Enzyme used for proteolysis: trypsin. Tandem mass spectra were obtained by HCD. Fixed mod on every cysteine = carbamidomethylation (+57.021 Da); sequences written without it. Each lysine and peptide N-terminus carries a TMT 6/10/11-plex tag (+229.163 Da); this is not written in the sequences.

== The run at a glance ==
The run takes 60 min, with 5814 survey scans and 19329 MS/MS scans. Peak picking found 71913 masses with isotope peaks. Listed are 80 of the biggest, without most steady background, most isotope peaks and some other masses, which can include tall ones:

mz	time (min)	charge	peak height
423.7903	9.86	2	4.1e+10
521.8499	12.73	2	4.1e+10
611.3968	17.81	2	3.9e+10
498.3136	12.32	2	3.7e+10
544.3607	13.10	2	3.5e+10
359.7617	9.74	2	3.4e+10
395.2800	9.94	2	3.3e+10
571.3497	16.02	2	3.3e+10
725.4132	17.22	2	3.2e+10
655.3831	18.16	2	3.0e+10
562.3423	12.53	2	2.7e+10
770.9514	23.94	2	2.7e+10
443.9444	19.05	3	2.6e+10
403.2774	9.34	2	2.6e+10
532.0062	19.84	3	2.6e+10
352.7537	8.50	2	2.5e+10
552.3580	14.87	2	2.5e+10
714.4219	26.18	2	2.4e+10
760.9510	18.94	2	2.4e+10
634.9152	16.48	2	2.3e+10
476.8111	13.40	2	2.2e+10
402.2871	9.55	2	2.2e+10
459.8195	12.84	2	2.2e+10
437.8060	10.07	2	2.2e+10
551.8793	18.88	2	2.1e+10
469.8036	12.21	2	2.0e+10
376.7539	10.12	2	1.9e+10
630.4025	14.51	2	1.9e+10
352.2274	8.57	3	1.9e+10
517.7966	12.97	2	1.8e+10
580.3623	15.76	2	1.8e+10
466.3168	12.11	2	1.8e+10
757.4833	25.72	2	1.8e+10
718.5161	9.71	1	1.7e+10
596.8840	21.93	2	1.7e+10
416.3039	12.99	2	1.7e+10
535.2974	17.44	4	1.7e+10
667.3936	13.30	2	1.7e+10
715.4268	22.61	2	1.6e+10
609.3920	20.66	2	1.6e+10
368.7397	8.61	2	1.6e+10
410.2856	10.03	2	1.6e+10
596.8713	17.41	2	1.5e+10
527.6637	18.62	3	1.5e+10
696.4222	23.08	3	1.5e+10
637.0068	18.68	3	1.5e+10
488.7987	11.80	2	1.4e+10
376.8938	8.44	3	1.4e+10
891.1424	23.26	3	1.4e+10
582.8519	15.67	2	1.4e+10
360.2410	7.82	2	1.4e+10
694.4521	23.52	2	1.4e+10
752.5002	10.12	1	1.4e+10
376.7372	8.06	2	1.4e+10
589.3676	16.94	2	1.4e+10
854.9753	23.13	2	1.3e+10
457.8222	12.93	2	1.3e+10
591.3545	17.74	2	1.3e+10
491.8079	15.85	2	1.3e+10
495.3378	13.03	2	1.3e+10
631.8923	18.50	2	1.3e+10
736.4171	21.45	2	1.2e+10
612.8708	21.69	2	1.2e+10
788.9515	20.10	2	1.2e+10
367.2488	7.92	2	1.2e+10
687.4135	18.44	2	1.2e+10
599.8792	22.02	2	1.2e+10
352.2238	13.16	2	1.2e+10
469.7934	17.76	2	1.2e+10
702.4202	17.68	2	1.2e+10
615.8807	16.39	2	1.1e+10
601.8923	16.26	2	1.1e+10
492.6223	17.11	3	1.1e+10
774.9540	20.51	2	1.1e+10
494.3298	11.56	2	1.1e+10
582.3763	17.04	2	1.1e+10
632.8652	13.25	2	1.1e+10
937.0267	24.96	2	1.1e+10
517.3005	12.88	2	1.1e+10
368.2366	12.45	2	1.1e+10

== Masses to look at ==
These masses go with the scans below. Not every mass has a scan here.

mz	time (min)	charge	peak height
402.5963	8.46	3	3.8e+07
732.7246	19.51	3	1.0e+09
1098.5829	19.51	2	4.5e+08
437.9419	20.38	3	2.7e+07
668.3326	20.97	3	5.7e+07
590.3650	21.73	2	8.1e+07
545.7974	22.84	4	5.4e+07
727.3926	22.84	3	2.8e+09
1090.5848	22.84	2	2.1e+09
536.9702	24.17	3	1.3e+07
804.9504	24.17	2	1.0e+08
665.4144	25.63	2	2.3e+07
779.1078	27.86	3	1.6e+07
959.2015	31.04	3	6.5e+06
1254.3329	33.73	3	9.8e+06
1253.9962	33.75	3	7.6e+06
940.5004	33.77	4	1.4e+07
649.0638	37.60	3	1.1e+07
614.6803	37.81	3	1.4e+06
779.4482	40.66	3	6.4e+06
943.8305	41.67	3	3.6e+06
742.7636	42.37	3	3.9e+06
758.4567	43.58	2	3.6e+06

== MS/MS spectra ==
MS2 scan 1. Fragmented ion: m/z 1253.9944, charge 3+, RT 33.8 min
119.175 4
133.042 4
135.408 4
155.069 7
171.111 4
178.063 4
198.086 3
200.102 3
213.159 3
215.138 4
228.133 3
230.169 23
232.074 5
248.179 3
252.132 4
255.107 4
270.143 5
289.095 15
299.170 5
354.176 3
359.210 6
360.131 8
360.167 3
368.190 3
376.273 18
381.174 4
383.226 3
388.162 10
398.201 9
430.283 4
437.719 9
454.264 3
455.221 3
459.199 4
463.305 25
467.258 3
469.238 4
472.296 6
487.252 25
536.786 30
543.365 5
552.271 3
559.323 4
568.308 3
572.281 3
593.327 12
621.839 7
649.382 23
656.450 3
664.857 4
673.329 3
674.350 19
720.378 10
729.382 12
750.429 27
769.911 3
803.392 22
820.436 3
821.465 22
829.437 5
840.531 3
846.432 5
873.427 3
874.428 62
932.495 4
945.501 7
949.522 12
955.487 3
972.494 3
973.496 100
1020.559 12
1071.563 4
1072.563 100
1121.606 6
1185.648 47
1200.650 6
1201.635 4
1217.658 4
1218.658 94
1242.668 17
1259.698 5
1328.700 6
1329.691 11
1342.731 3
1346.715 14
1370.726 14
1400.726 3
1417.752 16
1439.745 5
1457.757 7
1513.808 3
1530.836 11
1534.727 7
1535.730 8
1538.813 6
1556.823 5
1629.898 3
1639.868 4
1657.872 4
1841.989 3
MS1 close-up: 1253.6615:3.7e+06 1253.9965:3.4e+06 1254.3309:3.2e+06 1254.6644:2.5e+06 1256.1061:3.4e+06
Likeliest peptide: ELSDEAVVLGQSVTLACQVLAQPTAQATWSK selected as M+1
Confidence: 0.70
Also possible: ELSDEAVVLGQSVTLACQ[Deamidated]VLAQPTAQATWSK, probability 0.30
The 1 Da shift has two readings: isotope or deamidation.
Peak identities for the leading candidate: y1 376.273, y2 463.305, y3 649.382, y4 750.429, y5 821.465, y6 949.522, y7 1020.559, y8 1121.606, y9 1218.658, y10 1346.715, y11 1417.752, y12 1530.836, y13 1629.898, b1 359.210, b2 472.296, b3 559.323, b4 674.350, b5 803.392, b6 874.428, b7 973.496, b8 1072.563, b9 1185.648, b10 1242.668, b11 1370.726, b12 1457.757, b13 1556.823, b14 1657.872, b16 1841.989, y6-NH3 932.495, y9-H2O 1200.650, y9-NH3 1201.635, y10-H2O 1328.700, y10-NH3 1329.691, y10-H2O++ 664.857, y11-NH3 1400.726, y12-NH3 1513.808, b7-H2O 955.487, b12-H2O 1439.745, b13-H2O 1538.813, b14-H2O 1639.868, a6 846.432, a7 945.501, a11 1342.731, internal-AV 171.111, internal-AQ 200.102, internal-VL 213.159, internal-TL 215.138, internal-QV 228.133, internal-AC 232.074, internal-PTA-H2O 252.132, internal-PTA 270.143, internal-CQ 289.095, internal-LGQ 299.170, internal-ACQ 360.131, internal-CQV 388.162, internal-AQPT 398.201, internal-ACQV 459.199, internal-PTAQA 469.238, immonium C(cam) 133.042, cleaved tag 230.169

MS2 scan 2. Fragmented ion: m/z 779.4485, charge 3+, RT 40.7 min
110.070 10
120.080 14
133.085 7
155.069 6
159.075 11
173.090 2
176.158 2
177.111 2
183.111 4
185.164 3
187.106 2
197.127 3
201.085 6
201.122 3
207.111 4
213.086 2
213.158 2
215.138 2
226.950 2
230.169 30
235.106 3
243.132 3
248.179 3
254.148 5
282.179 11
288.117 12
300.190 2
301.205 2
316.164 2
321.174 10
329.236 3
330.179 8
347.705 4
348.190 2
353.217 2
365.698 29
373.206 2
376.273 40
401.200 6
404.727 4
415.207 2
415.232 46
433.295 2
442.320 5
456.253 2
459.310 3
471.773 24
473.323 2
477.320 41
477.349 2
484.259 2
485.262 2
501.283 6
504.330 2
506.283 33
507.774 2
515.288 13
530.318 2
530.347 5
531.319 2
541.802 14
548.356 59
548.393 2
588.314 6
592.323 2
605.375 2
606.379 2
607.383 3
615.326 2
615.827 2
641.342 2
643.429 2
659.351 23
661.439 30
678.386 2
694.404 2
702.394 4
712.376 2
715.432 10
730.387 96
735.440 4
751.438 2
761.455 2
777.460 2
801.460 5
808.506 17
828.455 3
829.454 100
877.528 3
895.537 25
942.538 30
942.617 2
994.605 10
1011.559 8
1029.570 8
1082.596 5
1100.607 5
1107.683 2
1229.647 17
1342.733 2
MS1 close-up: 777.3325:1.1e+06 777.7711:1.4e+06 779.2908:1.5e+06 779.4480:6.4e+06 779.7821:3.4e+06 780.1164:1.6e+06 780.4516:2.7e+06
Likeliest peptide: DGVSAAVISAELVSFLATK
Confidence: 0.99
Peak identities: y1 376.273, y2 477.320, y3 548.356, y4 661.439, y5 808.506, y6 895.537, y7 994.605, y8 1107.683, b3 501.283, b4 588.314, b5 659.351, b6 730.387, b7 829.454, b8 942.538, b9 1029.570, b10 1100.607, b11 1229.647, b12 1342.733, y2-H2O 459.310, y3-H2O 530.347, y4-H2O 643.429, y6-H2O 877.528, b5-H2O 641.342, b6-H2O 712.376, b9-H2O 1011.559, b10-H2O 1082.596, a6 702.394, a7 801.460, internal-SA 159.075, internal-AT 173.090, internal-IS-H2O 183.111, internal-VI-CO 185.164, internal-VS 187.106, internal-AE 201.085, internal-IS 201.122, internal-SF-CO 207.111, internal-VI 213.158, internal-EL-CO 215.138, internal-SF 235.106, internal-EL 243.132, internal-VIS-H2O 282.179, internal-SAE 288.117, internal-VIS 300.190, internal-SFL-H2O 330.179, internal-SFL 348.190, internal-ISAE 401.200, immonium F 120.080, cleaved tag 230.169

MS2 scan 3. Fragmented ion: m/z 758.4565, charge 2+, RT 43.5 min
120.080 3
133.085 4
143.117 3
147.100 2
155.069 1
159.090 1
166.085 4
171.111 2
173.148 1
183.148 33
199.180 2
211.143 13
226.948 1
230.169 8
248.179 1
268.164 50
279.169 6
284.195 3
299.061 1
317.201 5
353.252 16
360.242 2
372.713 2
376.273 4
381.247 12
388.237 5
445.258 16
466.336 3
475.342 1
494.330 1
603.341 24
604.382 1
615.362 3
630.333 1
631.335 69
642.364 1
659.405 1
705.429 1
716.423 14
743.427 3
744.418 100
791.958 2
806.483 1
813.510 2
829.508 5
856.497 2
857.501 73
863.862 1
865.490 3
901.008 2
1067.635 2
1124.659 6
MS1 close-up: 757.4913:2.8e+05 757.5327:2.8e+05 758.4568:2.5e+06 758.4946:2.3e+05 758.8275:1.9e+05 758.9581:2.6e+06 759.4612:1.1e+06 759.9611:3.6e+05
Likeliest peptide: SAGWIIPIGLLF
Confidence: 0.99
Peak identities: y1 166.085, y2 279.169, y6 659.405, b1 317.201, b2 388.237, b3 445.258, b4 631.335, b5 744.418, b6 857.501, b8 1067.635, b9 1124.659, a2 360.242, a4 603.341, a5 716.423, a6 829.508, internal-IG-CO 143.117, internal-IG 171.111, internal-IP-CO 183.148, internal-IP 211.143, internal-PIG 268.164, internal-IGL 284.195, internal-IPIG 381.247, internal-PIGLL 494.330, immonium F 120.080, immonium W 159.090, cleaved tag 230.169

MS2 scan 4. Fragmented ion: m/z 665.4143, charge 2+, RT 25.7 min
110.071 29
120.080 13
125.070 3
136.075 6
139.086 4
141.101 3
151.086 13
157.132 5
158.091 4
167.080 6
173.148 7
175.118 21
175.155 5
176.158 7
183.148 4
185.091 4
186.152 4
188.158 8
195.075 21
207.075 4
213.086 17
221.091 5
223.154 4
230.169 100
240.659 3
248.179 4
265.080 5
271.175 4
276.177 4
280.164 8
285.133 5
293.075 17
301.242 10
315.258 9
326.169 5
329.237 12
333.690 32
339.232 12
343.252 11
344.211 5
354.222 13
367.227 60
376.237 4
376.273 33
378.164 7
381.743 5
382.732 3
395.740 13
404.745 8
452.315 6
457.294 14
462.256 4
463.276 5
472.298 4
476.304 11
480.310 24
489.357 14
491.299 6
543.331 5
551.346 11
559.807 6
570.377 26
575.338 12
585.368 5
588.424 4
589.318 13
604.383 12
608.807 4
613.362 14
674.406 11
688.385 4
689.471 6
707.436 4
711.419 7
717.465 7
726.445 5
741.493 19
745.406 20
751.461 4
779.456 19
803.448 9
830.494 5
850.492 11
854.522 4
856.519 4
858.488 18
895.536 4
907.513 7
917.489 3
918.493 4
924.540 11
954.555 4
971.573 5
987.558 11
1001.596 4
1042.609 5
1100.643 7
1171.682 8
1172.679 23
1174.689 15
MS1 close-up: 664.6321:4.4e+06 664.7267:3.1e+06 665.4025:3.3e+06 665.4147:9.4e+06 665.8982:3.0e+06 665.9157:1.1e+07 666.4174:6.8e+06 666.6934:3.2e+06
Likeliest peptide: VFHILDK
Confidence: 0.99
Peak identities: y1 376.273, y2 491.299, y3 604.383, y4 717.465, y5 854.522, y6 1001.596, b1 329.237, b2 476.304, b3 613.362, b4 726.445, b6 954.555, a1 301.242, a3 585.368, immonium H 110.071, immonium F 120.080, cleaved tag 230.169

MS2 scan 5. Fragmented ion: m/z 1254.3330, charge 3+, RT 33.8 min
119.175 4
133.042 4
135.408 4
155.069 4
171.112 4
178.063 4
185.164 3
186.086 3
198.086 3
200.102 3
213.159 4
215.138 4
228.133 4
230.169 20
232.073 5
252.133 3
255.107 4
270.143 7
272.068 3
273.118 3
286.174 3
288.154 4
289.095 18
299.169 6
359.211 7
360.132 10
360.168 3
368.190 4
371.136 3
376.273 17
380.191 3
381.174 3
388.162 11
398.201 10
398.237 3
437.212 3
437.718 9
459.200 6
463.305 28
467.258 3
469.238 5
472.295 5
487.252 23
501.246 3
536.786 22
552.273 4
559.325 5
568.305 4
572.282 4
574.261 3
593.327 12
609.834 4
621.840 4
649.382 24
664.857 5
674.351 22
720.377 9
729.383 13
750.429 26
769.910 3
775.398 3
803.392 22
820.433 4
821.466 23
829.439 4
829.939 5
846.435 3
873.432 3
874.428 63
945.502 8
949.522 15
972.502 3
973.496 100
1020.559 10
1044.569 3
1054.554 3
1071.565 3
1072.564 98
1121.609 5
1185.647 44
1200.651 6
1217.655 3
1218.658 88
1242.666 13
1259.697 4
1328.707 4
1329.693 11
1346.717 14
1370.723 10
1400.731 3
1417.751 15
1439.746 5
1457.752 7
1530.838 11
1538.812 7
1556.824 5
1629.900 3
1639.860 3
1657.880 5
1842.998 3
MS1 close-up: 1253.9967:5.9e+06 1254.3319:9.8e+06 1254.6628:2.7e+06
Likeliest peptide: ELSDEAVVLGQSVTLACQVLAQPTAQATWSK selected as M+2
Confidence: 0.99
Peak identities: y1 376.273, y2 463.305, y3 649.382, y4 750.429, y5 821.466, y6 949.522, y7 1020.559, y8 1121.609, y9 1218.658, y9++ 609.834, y10 1346.717, y11 1417.751, y12 1530.838, y13 1629.900, b1 359.211, b2 472.295, b3 559.325, b4 674.351, b5 803.392, b6 874.428, b7 973.496, b8 1072.564, b9 1185.647, b10 1242.666, b11 1370.723, b12 1457.752, b13 1556.824, b14 1657.880, y9-H2O 1200.651, y10-H2O 1328.707, y10-NH3 1329.693, y10-H2O++ 664.857, y11-NH3 1400.731, b8-H2O 1054.554, b12-H2O 1439.746, b13-H2O 1538.812, b14-H2O 1639.860, a5 775.398, a6 846.435, a7 945.502, a8 1044.569, internal-AV 171.112, internal-VL-CO 185.164, internal-GQ 186.086, internal-AQ 200.102, internal-VL 213.159, internal-TL 215.138, internal-QV 228.133, internal-AC 232.073, internal-PTA-H2O 252.133, internal-GQS-H2O 255.107, internal-PTA 270.143, internal-GQS 273.118, internal-TLA 286.174, internal-SVT 288.154, internal-CQ 289.095, internal-LGQ 299.169, internal-ACQ 360.132, internal-CQV 388.162, internal-AQPT 398.201, internal-VLGQ 398.237, internal-ACQV 459.200, internal-PTAQA 469.238, internal-CQVL 501.246, immonium C(cam) 133.042, cleaved tag 230.169

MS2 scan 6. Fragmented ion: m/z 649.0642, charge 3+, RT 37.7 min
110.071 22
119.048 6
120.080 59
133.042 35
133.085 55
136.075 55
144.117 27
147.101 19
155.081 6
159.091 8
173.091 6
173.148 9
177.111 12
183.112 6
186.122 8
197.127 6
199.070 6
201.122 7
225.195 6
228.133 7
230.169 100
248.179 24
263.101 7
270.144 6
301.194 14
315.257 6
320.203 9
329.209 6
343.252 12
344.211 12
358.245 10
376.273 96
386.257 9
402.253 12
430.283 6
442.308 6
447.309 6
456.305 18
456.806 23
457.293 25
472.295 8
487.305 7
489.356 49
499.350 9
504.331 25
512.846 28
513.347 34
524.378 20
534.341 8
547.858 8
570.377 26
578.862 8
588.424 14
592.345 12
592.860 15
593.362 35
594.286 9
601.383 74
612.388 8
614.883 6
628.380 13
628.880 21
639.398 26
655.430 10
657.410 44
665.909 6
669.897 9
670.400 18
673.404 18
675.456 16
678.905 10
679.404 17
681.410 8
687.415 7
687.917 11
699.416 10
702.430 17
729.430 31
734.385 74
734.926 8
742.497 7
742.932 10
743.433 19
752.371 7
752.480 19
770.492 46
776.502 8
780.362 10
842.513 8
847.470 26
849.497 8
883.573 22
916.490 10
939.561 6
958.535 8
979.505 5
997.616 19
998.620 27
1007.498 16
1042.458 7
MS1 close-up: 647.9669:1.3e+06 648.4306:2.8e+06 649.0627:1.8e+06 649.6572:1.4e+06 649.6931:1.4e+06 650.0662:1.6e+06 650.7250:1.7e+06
Likeliest peptide: NIISLLNVFTPQK
Confidence: 0.99
Peak identities: y1 376.273, y2 504.331, y3 601.383, y3++ 301.194, y4 702.430, y5 849.497, b1 344.211, b2 457.293, b3 570.377, b4 657.410, b5 770.492, b6 883.573, b7 997.616, y2-NH3 487.305, y10-H2O++ 679.404, b4-H2O 639.398, b5-H2O 752.480, a5 742.497, immonium F 120.080, cleaved tag 230.169

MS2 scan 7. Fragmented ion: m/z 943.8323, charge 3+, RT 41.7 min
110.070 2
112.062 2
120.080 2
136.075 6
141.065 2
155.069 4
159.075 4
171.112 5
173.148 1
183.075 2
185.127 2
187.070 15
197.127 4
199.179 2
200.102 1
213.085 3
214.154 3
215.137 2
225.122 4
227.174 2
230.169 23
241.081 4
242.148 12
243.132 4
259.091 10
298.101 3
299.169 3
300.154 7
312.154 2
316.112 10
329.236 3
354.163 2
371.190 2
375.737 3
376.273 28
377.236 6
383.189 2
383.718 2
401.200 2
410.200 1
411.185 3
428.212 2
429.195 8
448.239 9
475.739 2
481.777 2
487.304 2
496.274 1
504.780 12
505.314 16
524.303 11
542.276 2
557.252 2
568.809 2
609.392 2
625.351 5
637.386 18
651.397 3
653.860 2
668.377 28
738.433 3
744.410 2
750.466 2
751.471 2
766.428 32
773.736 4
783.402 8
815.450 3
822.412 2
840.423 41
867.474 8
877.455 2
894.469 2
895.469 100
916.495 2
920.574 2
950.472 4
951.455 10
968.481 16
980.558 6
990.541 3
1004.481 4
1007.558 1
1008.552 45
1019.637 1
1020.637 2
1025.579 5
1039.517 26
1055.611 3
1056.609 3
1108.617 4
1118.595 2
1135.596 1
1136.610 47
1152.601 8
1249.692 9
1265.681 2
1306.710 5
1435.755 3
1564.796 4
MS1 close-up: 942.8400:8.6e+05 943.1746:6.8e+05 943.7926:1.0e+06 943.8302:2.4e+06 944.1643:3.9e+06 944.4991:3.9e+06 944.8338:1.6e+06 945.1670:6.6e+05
Likeliest peptide: FFLEEIQLGEELLAQGDYEK
Confidence: 0.99
Peak identities: y1 376.273, y2 505.314, y3 668.377, y4 783.402, y5 840.423, y6 968.481, y7 1039.517, y8 1152.601, y9 1265.681, b1 377.236, b2 524.303, b3 637.386, b4 766.428, b5 895.469, b6 1008.552, b7 1136.610, b8 1249.692, b9 1306.710, b10 1435.755, b11 1564.796, y2-H2O 487.304, y5-H2O 822.412, y6-H2O 950.472, y6-NH3 951.455, y6-H2O++ 475.739, b5-H2O 877.455, b6-H2O 990.541, b7-H2O 1118.595, a3 609.392, a4 738.433, a5 867.474, a6 980.558, a7 1108.617, internal-GE-CO 159.075, internal-LG 171.112, internal-LA 185.127, internal-GE 187.070, internal-LL-CO 199.179, internal-AQ 200.102, internal-IQ-CO 214.154, internal-LE-CO 215.137, internal-LE-H2O 225.122, internal-LL 227.174, internal-EE-H2O 241.081, internal-IQ 242.148, internal-LE 243.132, internal-EE 259.091, internal-GEE-H2O 298.101, internal-QLG 299.169, internal-LGE 300.154, internal-GEE 316.112, internal-EIQ 371.190, internal-QLGE 428.212, internal-LGEE 429.195, immonium F 120.080, immonium Y 136.075, cleaved tag 230.169
Apparently also in the isolation window: LPPNVVAVPDVVQAATGADILVFVVPHQFIGK [z=4] - b4 651.397, b5 750.466, b7 920.574, b8 1019.637, y7 1055.611

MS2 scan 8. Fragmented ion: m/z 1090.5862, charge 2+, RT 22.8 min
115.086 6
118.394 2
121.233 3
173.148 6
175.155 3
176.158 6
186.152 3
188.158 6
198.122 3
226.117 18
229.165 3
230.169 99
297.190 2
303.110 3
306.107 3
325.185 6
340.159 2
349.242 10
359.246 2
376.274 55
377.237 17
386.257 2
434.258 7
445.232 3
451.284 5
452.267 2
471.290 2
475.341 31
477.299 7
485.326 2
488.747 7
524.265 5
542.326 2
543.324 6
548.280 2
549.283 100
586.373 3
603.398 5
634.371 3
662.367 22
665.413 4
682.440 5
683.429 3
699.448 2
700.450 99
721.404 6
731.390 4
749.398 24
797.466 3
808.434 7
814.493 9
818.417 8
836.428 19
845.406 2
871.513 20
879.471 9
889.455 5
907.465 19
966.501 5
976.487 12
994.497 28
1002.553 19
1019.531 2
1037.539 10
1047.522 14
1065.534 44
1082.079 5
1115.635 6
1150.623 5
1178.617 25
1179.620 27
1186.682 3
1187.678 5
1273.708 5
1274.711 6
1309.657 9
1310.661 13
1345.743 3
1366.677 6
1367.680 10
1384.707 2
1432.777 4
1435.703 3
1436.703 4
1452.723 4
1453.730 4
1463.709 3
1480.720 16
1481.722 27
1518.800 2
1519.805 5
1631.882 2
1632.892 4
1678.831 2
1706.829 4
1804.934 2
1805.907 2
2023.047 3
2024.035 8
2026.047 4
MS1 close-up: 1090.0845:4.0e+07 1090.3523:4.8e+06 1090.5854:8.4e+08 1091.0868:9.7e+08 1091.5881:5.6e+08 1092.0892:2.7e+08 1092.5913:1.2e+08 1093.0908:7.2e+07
Likeliest peptide: FGDLSSASAIMGNPQVK
Confidence: 0.99
Peak identities: y1 376.274, y2 475.341, y3 603.398, y4 700.450, y5 814.493, y6 871.513, y7 1002.553, y8 1115.635, y9 1186.682, y10 1273.708, y13 1518.800, y14 1631.882, b1 377.237, b2 434.258, b3 549.283, b4 662.367, b5 749.398, b6 836.428, b7 907.465, b8 994.497, b9 1065.534, b10 1178.617, b11 1309.657, b12 1366.677, b13 1480.720, y1-NH3 359.246, y3-NH3 586.373, y4-H2O 682.440, y4-NH3 683.429, y5-NH3 797.466, b5-H2O 731.390, b6-H2O 818.417, b7-H2O 889.455, b8-H2O 976.487, b9-H2O 1047.522, a1 349.242, a4 634.371, a5 721.404, a6 808.434, a7 879.471, a8 966.501, a9 1037.539, a10 1150.623, a13 1452.723, parent-NH3++ 1082.079, internal-PQ-CO 198.122, internal-PQ 226.117, internal-MGN 303.110, internal-PQV 325.185, internal-NPQ 340.159, cleaved tag 230.169, b10 isotope 1179.620, y9 isotope 1187.678, y10 isotope 1274.711, b11 isotope 1310.661, b12 isotope 1367.680, a13 isotope 1453.730, b13 isotope 1481.722, y14 isotope 1632.892

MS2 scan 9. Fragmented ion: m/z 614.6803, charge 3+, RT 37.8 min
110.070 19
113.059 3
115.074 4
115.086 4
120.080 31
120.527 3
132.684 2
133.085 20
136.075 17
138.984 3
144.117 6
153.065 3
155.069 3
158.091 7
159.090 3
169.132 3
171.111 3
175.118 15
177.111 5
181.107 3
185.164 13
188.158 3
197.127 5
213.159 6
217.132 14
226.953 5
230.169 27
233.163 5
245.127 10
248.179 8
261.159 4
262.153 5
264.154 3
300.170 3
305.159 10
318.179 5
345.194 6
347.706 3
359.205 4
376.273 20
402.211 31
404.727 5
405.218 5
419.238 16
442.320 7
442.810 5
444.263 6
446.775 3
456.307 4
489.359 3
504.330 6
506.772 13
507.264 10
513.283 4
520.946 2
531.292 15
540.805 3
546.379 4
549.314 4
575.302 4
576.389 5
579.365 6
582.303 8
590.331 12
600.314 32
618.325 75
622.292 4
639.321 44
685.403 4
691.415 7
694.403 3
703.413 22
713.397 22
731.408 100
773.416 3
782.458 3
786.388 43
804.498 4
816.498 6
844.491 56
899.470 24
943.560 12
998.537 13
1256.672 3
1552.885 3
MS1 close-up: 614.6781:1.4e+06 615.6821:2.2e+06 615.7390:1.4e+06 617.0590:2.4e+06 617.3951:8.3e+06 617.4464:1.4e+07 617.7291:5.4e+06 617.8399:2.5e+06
Likeliest peptide: DVSSIIVLFGYPFR
Confidence: 0.99
Peak identities: y1 175.118, y3 419.238, y4 582.303, y5 639.321, y6 786.388, y7 899.470, y8 998.537, b1 345.194, b2 444.263, b3 531.292, b4 618.325, b5 731.408, b6 844.491, b7 943.560, y1-NH3 158.091, y2-NH3 305.159, y3-NH3 402.211, y5-NH3 622.292, b3-H2O 513.283, b4-H2O 600.314, b5-H2O 713.397, a4 590.331, a5 703.413, a6 816.498, internal-IV-CO 185.164, internal-IV 213.159, internal-PF-CO 217.132, internal-LF-CO 233.163, internal-PF 245.127, internal-LF 261.159, internal-LFG 318.179, immonium F 120.080, immonium Y 136.075, cleaved tag 230.169

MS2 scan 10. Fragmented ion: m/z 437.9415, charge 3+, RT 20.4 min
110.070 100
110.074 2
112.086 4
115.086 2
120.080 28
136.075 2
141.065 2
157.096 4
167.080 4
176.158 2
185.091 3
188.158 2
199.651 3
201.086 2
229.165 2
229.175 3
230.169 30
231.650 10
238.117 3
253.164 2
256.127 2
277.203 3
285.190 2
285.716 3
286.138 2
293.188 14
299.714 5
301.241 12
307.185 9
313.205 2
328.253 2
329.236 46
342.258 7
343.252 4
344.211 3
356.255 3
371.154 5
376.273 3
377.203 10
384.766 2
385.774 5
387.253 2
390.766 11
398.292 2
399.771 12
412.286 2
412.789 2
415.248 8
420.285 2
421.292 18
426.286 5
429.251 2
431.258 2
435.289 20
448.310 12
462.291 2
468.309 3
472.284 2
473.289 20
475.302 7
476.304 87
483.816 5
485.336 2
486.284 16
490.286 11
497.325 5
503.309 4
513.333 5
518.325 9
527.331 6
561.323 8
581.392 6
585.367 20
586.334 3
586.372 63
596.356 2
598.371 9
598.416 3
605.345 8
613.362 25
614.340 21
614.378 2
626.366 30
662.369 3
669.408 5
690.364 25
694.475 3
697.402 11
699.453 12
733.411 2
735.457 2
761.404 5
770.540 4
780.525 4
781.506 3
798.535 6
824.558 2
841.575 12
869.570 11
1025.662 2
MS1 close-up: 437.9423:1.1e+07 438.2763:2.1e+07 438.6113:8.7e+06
Relative to scan 4, this peptide measures about 18.01 Da lighter. Shared peaks include that scan's b1, b2, b3 and y1. Shifted by that mass: scan 4's y2 to 473.289, y3 to 586.372, y4 to 699.453.
Likeliest peptide: VFHILD[Dehydrated]K
Confidence: 0.90
Peak identities: y1 376.273, y2 473.289, y3 586.372, y4 699.453, b1 329.236, b2 476.304, b3 613.362, b3++ 307.185, a1 301.241, a2 448.310, a3 585.367, immonium H 110.070, immonium F 120.080, cleaved tag 230.169

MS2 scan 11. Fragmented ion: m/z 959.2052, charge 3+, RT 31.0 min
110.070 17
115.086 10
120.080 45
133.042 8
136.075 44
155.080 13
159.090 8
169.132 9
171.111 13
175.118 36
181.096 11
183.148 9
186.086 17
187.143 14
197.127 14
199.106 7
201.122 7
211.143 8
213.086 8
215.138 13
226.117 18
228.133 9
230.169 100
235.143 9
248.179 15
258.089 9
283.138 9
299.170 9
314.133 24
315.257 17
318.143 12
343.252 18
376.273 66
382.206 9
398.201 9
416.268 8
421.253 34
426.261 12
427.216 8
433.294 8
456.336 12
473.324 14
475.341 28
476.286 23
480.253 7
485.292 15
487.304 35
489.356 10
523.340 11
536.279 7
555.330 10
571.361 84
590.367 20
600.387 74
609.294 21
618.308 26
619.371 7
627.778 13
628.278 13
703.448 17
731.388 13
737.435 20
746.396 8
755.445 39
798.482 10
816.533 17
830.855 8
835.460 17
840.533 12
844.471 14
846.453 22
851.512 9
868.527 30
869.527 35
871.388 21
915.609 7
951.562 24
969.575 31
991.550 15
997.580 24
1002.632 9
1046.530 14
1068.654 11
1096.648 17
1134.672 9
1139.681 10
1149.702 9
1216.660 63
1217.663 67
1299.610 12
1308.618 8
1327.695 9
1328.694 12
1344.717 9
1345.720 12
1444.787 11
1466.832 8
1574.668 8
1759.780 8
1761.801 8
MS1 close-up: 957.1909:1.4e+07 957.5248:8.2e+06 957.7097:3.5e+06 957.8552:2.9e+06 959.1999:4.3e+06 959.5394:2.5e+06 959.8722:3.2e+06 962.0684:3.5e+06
Likeliest peptide: SVALPTAQVPTDPGYFSVLLDVK
Confidence: 0.99
Peak identities: y1 376.273, y2 475.341, y3 590.367, y4 703.448, y5 816.533, y6 915.609, y7 1002.632, y8 1149.702, y11 1466.832, b2 416.268, b3 487.304, b4 600.387, b6 798.482, b7 869.527, b8 997.580, b9 1096.648, b7-H2O 851.512, a9 1068.654, internal-AQV 299.170, internal-PTD 314.133, internal-PGY 318.143, internal-PTAQ 398.201, immonium F 120.080, immonium Y 136.075, cleaved tag 230.169

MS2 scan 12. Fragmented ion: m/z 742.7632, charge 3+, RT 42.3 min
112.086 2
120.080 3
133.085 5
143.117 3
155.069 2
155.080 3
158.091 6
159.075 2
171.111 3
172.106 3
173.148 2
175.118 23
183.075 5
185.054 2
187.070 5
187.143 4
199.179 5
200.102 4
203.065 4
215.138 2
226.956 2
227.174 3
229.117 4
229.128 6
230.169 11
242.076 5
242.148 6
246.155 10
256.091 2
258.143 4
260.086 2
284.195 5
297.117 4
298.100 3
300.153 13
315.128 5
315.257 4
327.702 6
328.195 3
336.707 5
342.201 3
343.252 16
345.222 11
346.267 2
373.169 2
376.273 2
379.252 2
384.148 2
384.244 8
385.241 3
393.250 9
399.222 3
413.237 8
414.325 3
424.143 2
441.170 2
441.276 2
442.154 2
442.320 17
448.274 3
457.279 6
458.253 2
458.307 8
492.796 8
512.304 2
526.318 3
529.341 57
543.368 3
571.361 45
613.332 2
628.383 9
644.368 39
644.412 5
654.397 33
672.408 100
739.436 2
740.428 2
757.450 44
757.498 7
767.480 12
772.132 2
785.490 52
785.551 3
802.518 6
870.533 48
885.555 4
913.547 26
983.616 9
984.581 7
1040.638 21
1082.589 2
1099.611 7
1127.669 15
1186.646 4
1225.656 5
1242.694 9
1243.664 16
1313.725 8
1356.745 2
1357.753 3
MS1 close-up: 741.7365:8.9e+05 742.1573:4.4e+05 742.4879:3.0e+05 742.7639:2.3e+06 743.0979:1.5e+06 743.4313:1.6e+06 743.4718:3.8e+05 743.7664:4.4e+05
Likeliest peptide: LVETLQADSGLLLDALVAR
Confidence: 0.99
Peak identities: y1 175.118, y2 246.155, y3 345.222, y4 458.307, y5 529.341, y6 644.368, y7 757.450, y8 870.533, y9 983.616, y10 1040.638, y11 1127.669, y12 1242.694, y13 1313.725, b1 343.252, b2 442.320, b3 571.361, b4 672.408, b5 785.490, b6 913.547, b7 984.581, b8 1099.611, b9 1186.646, b10 1243.664, b11 1356.745, y1-NH3 158.091, y2-NH3 229.128, y3-NH3 328.195, y4-NH3 441.276, y7-H2O 739.436, y7-NH3 740.428, y12-NH3++ 613.332, b4-H2O 654.397, b5-H2O 767.480, b8-NH3 1082.589, b10-H2O 1225.656, a1 315.257, a2 414.325, a3 543.368, a4 644.412, a5 757.498, a6 885.555, internal-GL-CO 143.117, internal-AD-CO 159.075, internal-GL 171.111, internal-QA-CO 172.106, internal-DS-H2O 185.054, internal-AD 187.070, internal-TL-CO 187.143, internal-LL-CO 199.179, internal-QA 200.102, internal-DS 203.065, internal-TL 215.138, internal-LL 227.174, internal-VE 229.117, internal-DSG-H2O 242.076, internal-LQ 242.148, internal-SGL 258.143, internal-DSG 260.086, internal-GLL 284.195, internal-LDA 300.153, internal-QAD 315.128, internal-LLD 342.201, internal-DSGL 373.169, internal-DALV 399.222, internal-LLDA 413.237, immonium R-NH3 112.086, cleaved tag 230.169, b11 isotope 1357.753

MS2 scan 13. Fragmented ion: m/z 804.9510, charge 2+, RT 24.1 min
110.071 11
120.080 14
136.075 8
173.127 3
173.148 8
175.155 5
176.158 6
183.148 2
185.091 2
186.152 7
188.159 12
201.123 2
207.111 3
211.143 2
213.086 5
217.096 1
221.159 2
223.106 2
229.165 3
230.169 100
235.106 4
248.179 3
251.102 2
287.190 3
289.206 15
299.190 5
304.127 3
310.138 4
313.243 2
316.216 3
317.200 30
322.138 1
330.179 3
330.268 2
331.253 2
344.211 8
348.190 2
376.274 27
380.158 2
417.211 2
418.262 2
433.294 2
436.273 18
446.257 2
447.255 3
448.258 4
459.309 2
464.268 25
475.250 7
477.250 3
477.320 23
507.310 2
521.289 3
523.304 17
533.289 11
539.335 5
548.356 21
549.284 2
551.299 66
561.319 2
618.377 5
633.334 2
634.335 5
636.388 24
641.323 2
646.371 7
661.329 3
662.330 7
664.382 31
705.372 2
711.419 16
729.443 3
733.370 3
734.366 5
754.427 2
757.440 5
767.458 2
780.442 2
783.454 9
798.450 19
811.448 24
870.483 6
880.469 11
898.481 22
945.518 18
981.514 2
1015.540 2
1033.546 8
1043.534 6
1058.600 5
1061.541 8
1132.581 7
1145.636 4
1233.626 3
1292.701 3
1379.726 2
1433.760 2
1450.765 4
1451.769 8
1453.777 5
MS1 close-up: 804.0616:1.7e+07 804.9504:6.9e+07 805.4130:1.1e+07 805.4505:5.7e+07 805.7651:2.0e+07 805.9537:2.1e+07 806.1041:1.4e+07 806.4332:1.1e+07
Likeliest peptide: SFSIFSYATK
Confidence: 0.99
Peak identities: y1 376.274, y2 477.320, y3 548.356, y4 711.419, y5 798.450, y6 945.518, y7 1058.600, y8 1145.636, y9 1292.701, b1 317.200, b2 464.268, b3 551.299, b4 664.382, b5 811.448, b6 898.481, b7 1061.541, b8 1132.581, b9 1233.626, y2-H2O 459.309, y5-H2O 780.442, y7-NH3++ 521.289, b2-H2O 446.257, b3-H2O 533.289, b4-H2O 646.371, b6-H2O 880.469, b7-H2O 1043.534, a1 289.206, a2 436.273, a3 523.304, a4 636.388, a5 783.454, a6 870.483, a7 1033.546, internal-SI-CO 173.127, internal-SI 201.123, internal-FS-CO 207.111, internal-FS-H2O 217.096, internal-SY-CO 223.106, internal-FS 235.106, internal-SY 251.102, internal-SYA-H2O 304.127, internal-SYA 322.138, internal-FSI-H2O 330.179, internal-FSI 348.190, immonium F 120.080, immonium Y 136.075, cleaved tag 230.169

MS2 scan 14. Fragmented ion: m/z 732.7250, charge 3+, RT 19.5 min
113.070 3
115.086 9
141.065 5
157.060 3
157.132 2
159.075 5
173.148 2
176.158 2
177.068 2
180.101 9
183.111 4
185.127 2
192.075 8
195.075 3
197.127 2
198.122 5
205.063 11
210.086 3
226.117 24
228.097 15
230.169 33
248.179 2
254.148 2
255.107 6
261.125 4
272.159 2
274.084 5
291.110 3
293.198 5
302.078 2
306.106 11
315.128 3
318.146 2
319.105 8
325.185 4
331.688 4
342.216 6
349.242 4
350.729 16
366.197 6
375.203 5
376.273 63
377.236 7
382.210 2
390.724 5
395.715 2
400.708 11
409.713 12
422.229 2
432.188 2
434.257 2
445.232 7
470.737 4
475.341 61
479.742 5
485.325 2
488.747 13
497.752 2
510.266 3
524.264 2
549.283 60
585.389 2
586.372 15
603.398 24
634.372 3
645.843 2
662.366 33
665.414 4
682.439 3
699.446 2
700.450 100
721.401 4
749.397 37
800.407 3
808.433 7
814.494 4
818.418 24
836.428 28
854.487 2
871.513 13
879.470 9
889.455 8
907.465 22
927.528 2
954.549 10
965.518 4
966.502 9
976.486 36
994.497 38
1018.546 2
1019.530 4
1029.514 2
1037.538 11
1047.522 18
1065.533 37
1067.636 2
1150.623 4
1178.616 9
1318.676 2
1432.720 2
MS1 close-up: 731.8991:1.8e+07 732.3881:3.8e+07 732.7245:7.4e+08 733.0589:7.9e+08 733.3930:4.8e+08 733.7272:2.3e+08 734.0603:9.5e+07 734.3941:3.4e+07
Relative to scan 8, this peptide measures about 16.00 Da heavier. The peaks in common include scan 8's b9, b10, y1, y2, y3, y4, y5 and y6. Moved by the same mass: scan 8's y7 to 1018.546.
Likeliest peptide: FGDLSSASAIM[Oxidation]GNPQVK
Confidence: 0.99
Peak identities: y1 376.273, y2 475.341, y3 603.398, y4 700.450, y4++ 350.729, y5 814.494, y6 871.513, y7 1018.546, b1 377.236, b2 434.257, b3 549.283, b4 662.366, b5 749.397, b6 836.428, b7 907.465, b8 994.497, b9 1065.533, b10 1178.616, y3-H2O 585.389, y3-NH3 586.372, y4-H2O 682.439, y4-NH3++ 342.216, y6-NH3 854.487, y7-CH4SO 954.549, y8-CH4SO 1067.636, b6-H2O 818.418, b7-H2O 889.455, b8-H2O 976.486, b9-H2O 1047.522, b12-CH4SO 1318.676, b13-CH4SO 1432.720, a1 349.242, a4 634.372, a5 721.401, a6 808.433, a7 879.470, a8 966.502, a9 1037.538, a10 1150.623, internal-SA-H2O 141.065, internal-AI-CO 157.132, internal-SA 159.075, internal-M[Oxidation]G-CO 177.068, internal-AI 185.127, internal-PQ-CO 198.122, internal-M[Oxidation]G 205.063, internal-PQ 226.117, internal-SAI-H2O 254.148, internal-IM[Oxidation] 261.125, internal-SAI 272.159, internal-IM[Oxidation]G 318.146, internal-M[Oxidation]GN 319.105, internal-PQV 325.185, internal-IM[Oxidation]GN 432.188, cleaved tag 230.169

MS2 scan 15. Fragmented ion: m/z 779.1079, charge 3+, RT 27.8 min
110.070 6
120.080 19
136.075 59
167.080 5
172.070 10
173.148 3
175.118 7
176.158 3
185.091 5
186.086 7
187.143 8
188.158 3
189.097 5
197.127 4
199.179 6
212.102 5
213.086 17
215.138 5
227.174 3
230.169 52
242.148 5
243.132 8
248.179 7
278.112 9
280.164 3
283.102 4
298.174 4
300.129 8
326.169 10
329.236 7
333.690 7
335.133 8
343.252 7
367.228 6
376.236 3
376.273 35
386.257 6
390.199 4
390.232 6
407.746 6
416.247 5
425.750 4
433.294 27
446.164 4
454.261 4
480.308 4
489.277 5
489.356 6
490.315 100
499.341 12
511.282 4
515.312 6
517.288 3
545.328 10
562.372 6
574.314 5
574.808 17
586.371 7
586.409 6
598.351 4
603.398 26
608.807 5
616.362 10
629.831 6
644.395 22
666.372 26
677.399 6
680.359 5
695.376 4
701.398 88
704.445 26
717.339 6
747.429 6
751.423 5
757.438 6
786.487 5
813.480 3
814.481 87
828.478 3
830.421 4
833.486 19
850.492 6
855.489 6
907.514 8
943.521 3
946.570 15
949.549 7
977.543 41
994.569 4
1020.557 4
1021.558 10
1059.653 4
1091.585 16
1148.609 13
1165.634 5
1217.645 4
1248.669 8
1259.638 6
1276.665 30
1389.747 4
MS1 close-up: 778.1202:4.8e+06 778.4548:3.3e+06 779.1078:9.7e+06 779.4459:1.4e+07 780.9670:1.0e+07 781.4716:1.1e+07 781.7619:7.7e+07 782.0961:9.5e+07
Likeliest peptide: VGLSDLYNGQILETIGGK
Confidence: 0.99
Peak identities: y1 376.273, y2 433.294, y3 490.315, y4 603.398, y5 704.445, y6 833.486, y7 946.570, y8 1059.653, b1 329.236, b2 386.257, b3 499.341, b4 586.371, b5 701.398, b6 814.481, b7 977.543, b8 1091.585, b9 1148.609, b10 1276.665, b11 1389.747, b10-NH3 1259.638, a6 786.487, a7 949.549, a10 1248.669, internal-NG 172.070, internal-GQ 186.086, internal-TI-CO 187.143, internal-TI-H2O 197.127, internal-IL-CO 199.179, internal-TI 215.138, internal-IL 227.174, internal-QI 242.148, internal-LE 243.132, internal-YN 278.112, internal-NGQ 300.129, internal-YNG 335.133, immonium Y 136.075, cleaved tag 230.169

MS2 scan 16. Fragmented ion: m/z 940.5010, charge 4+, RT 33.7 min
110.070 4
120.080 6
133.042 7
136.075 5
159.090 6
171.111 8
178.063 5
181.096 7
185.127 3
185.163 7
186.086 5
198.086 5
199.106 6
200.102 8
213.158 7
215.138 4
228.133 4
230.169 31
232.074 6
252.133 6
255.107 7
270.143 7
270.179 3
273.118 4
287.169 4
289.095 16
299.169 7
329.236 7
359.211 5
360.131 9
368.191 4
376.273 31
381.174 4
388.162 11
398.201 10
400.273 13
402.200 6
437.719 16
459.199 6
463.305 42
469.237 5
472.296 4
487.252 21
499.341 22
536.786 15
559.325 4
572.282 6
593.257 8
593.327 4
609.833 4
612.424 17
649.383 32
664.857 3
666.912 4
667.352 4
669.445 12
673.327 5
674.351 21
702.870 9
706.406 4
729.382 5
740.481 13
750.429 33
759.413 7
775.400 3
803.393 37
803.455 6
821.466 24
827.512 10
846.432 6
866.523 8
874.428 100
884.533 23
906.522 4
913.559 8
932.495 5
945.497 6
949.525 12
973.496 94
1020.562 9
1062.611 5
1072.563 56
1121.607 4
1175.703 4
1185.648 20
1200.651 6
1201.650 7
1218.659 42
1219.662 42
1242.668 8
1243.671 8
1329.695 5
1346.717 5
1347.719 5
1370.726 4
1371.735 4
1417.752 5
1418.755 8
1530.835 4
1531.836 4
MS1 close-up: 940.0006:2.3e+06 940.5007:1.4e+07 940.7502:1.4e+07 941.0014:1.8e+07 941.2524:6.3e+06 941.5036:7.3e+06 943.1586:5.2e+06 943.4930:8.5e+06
Likeliest peptide: ELSDEAVVLGQSVTLACQVLAQPTAQATWSK
Confidence: 0.99
Peak identities: y1 376.273, y2 463.305, y3 649.383, y4 750.429, y5 821.466, y6 949.525, y7 1020.562, y8 1121.607, y9 1218.659, y9++ 609.833, y10 1346.717, y11 1417.752, y12 1530.835, b1 359.211, b2 472.296, b3 559.325, b4 674.351, b5 803.393, b6 874.428, b7 973.496, b8 1072.563, b9 1185.648, b10 1242.668, b11 1370.726, y5-H2O 803.455, y6-NH3 932.495, y9-H2O 1200.651, y10-NH3 1329.695, y10-H2O++ 664.857, a5 775.400, a6 846.432, a7 945.497, internal-AV 171.111, internal-PT-H2O 181.096, internal-LA 185.127, internal-VL-CO 185.163, internal-GQ 186.086, internal-PT 199.106, internal-AQ 200.102, internal-VL 213.158, internal-TL 215.138, internal-QV 228.133, internal-AC 232.074, internal-PTA-H2O 252.133, internal-GQS-H2O 255.107, internal-PTA 270.143, internal-AVV 270.179, internal-GQS 273.118, internal-CQ 289.095, internal-LGQ 299.169, internal-ACQ 360.131, internal-CQV 388.162, internal-AQPT 398.201, internal-ACQV 459.199, internal-PTAQA 469.237, immonium C(cam) 133.042, immonium W 159.090, cleaved tag 230.169, y9-H2O isotope 1201.650, y9 isotope 1219.662, b10 isotope 1243.671, y10 isotope 1347.719, b11 isotope 1371.735, y11 isotope 1418.755, y12 isotope 1531.836

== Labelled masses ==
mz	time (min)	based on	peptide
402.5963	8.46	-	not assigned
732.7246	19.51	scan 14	FGDLSSASAIM[Oxidation]GNPQVK
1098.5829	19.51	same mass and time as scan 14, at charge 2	FGDLSSASAIM[Oxidation]GNPQVK
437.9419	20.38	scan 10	VFHILD[Dehydrated]K
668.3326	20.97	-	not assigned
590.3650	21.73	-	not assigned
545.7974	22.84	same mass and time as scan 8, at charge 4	FGDLSSASAIMGNPQVK
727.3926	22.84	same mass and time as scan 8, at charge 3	FGDLSSASAIMGNPQVK
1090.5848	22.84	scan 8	FGDLSSASAIMGNPQVK
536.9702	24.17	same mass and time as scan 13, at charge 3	SFSIFSYATK
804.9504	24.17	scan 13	SFSIFSYATK
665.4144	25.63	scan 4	VFHILDK
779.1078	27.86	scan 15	VGLSDLYNGQILETIGGK
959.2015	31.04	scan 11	SVALPTAQVPTDPGYFSVLLDVK
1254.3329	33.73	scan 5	ELSDEAVVLGQSVTLACQVLAQPTAQATWSK selected as M+2
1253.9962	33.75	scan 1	ELSDEAVVLGQSVTLACQVLAQPTAQATWSK selected as M+1 (uncertain)
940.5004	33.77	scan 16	ELSDEAVVLGQSVTLACQVLAQPTAQATWSK
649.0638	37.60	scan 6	NIISLLNVFTPQK
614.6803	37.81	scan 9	DVSSIIVLFGYPFR
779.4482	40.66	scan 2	DGVSAAVISAELVSFLATK
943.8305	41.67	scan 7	FFLEEIQLGEELLAQGDYEK
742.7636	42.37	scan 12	LVETLQADSGLLLDALVAR
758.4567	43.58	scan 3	SAGWIIPIGLLF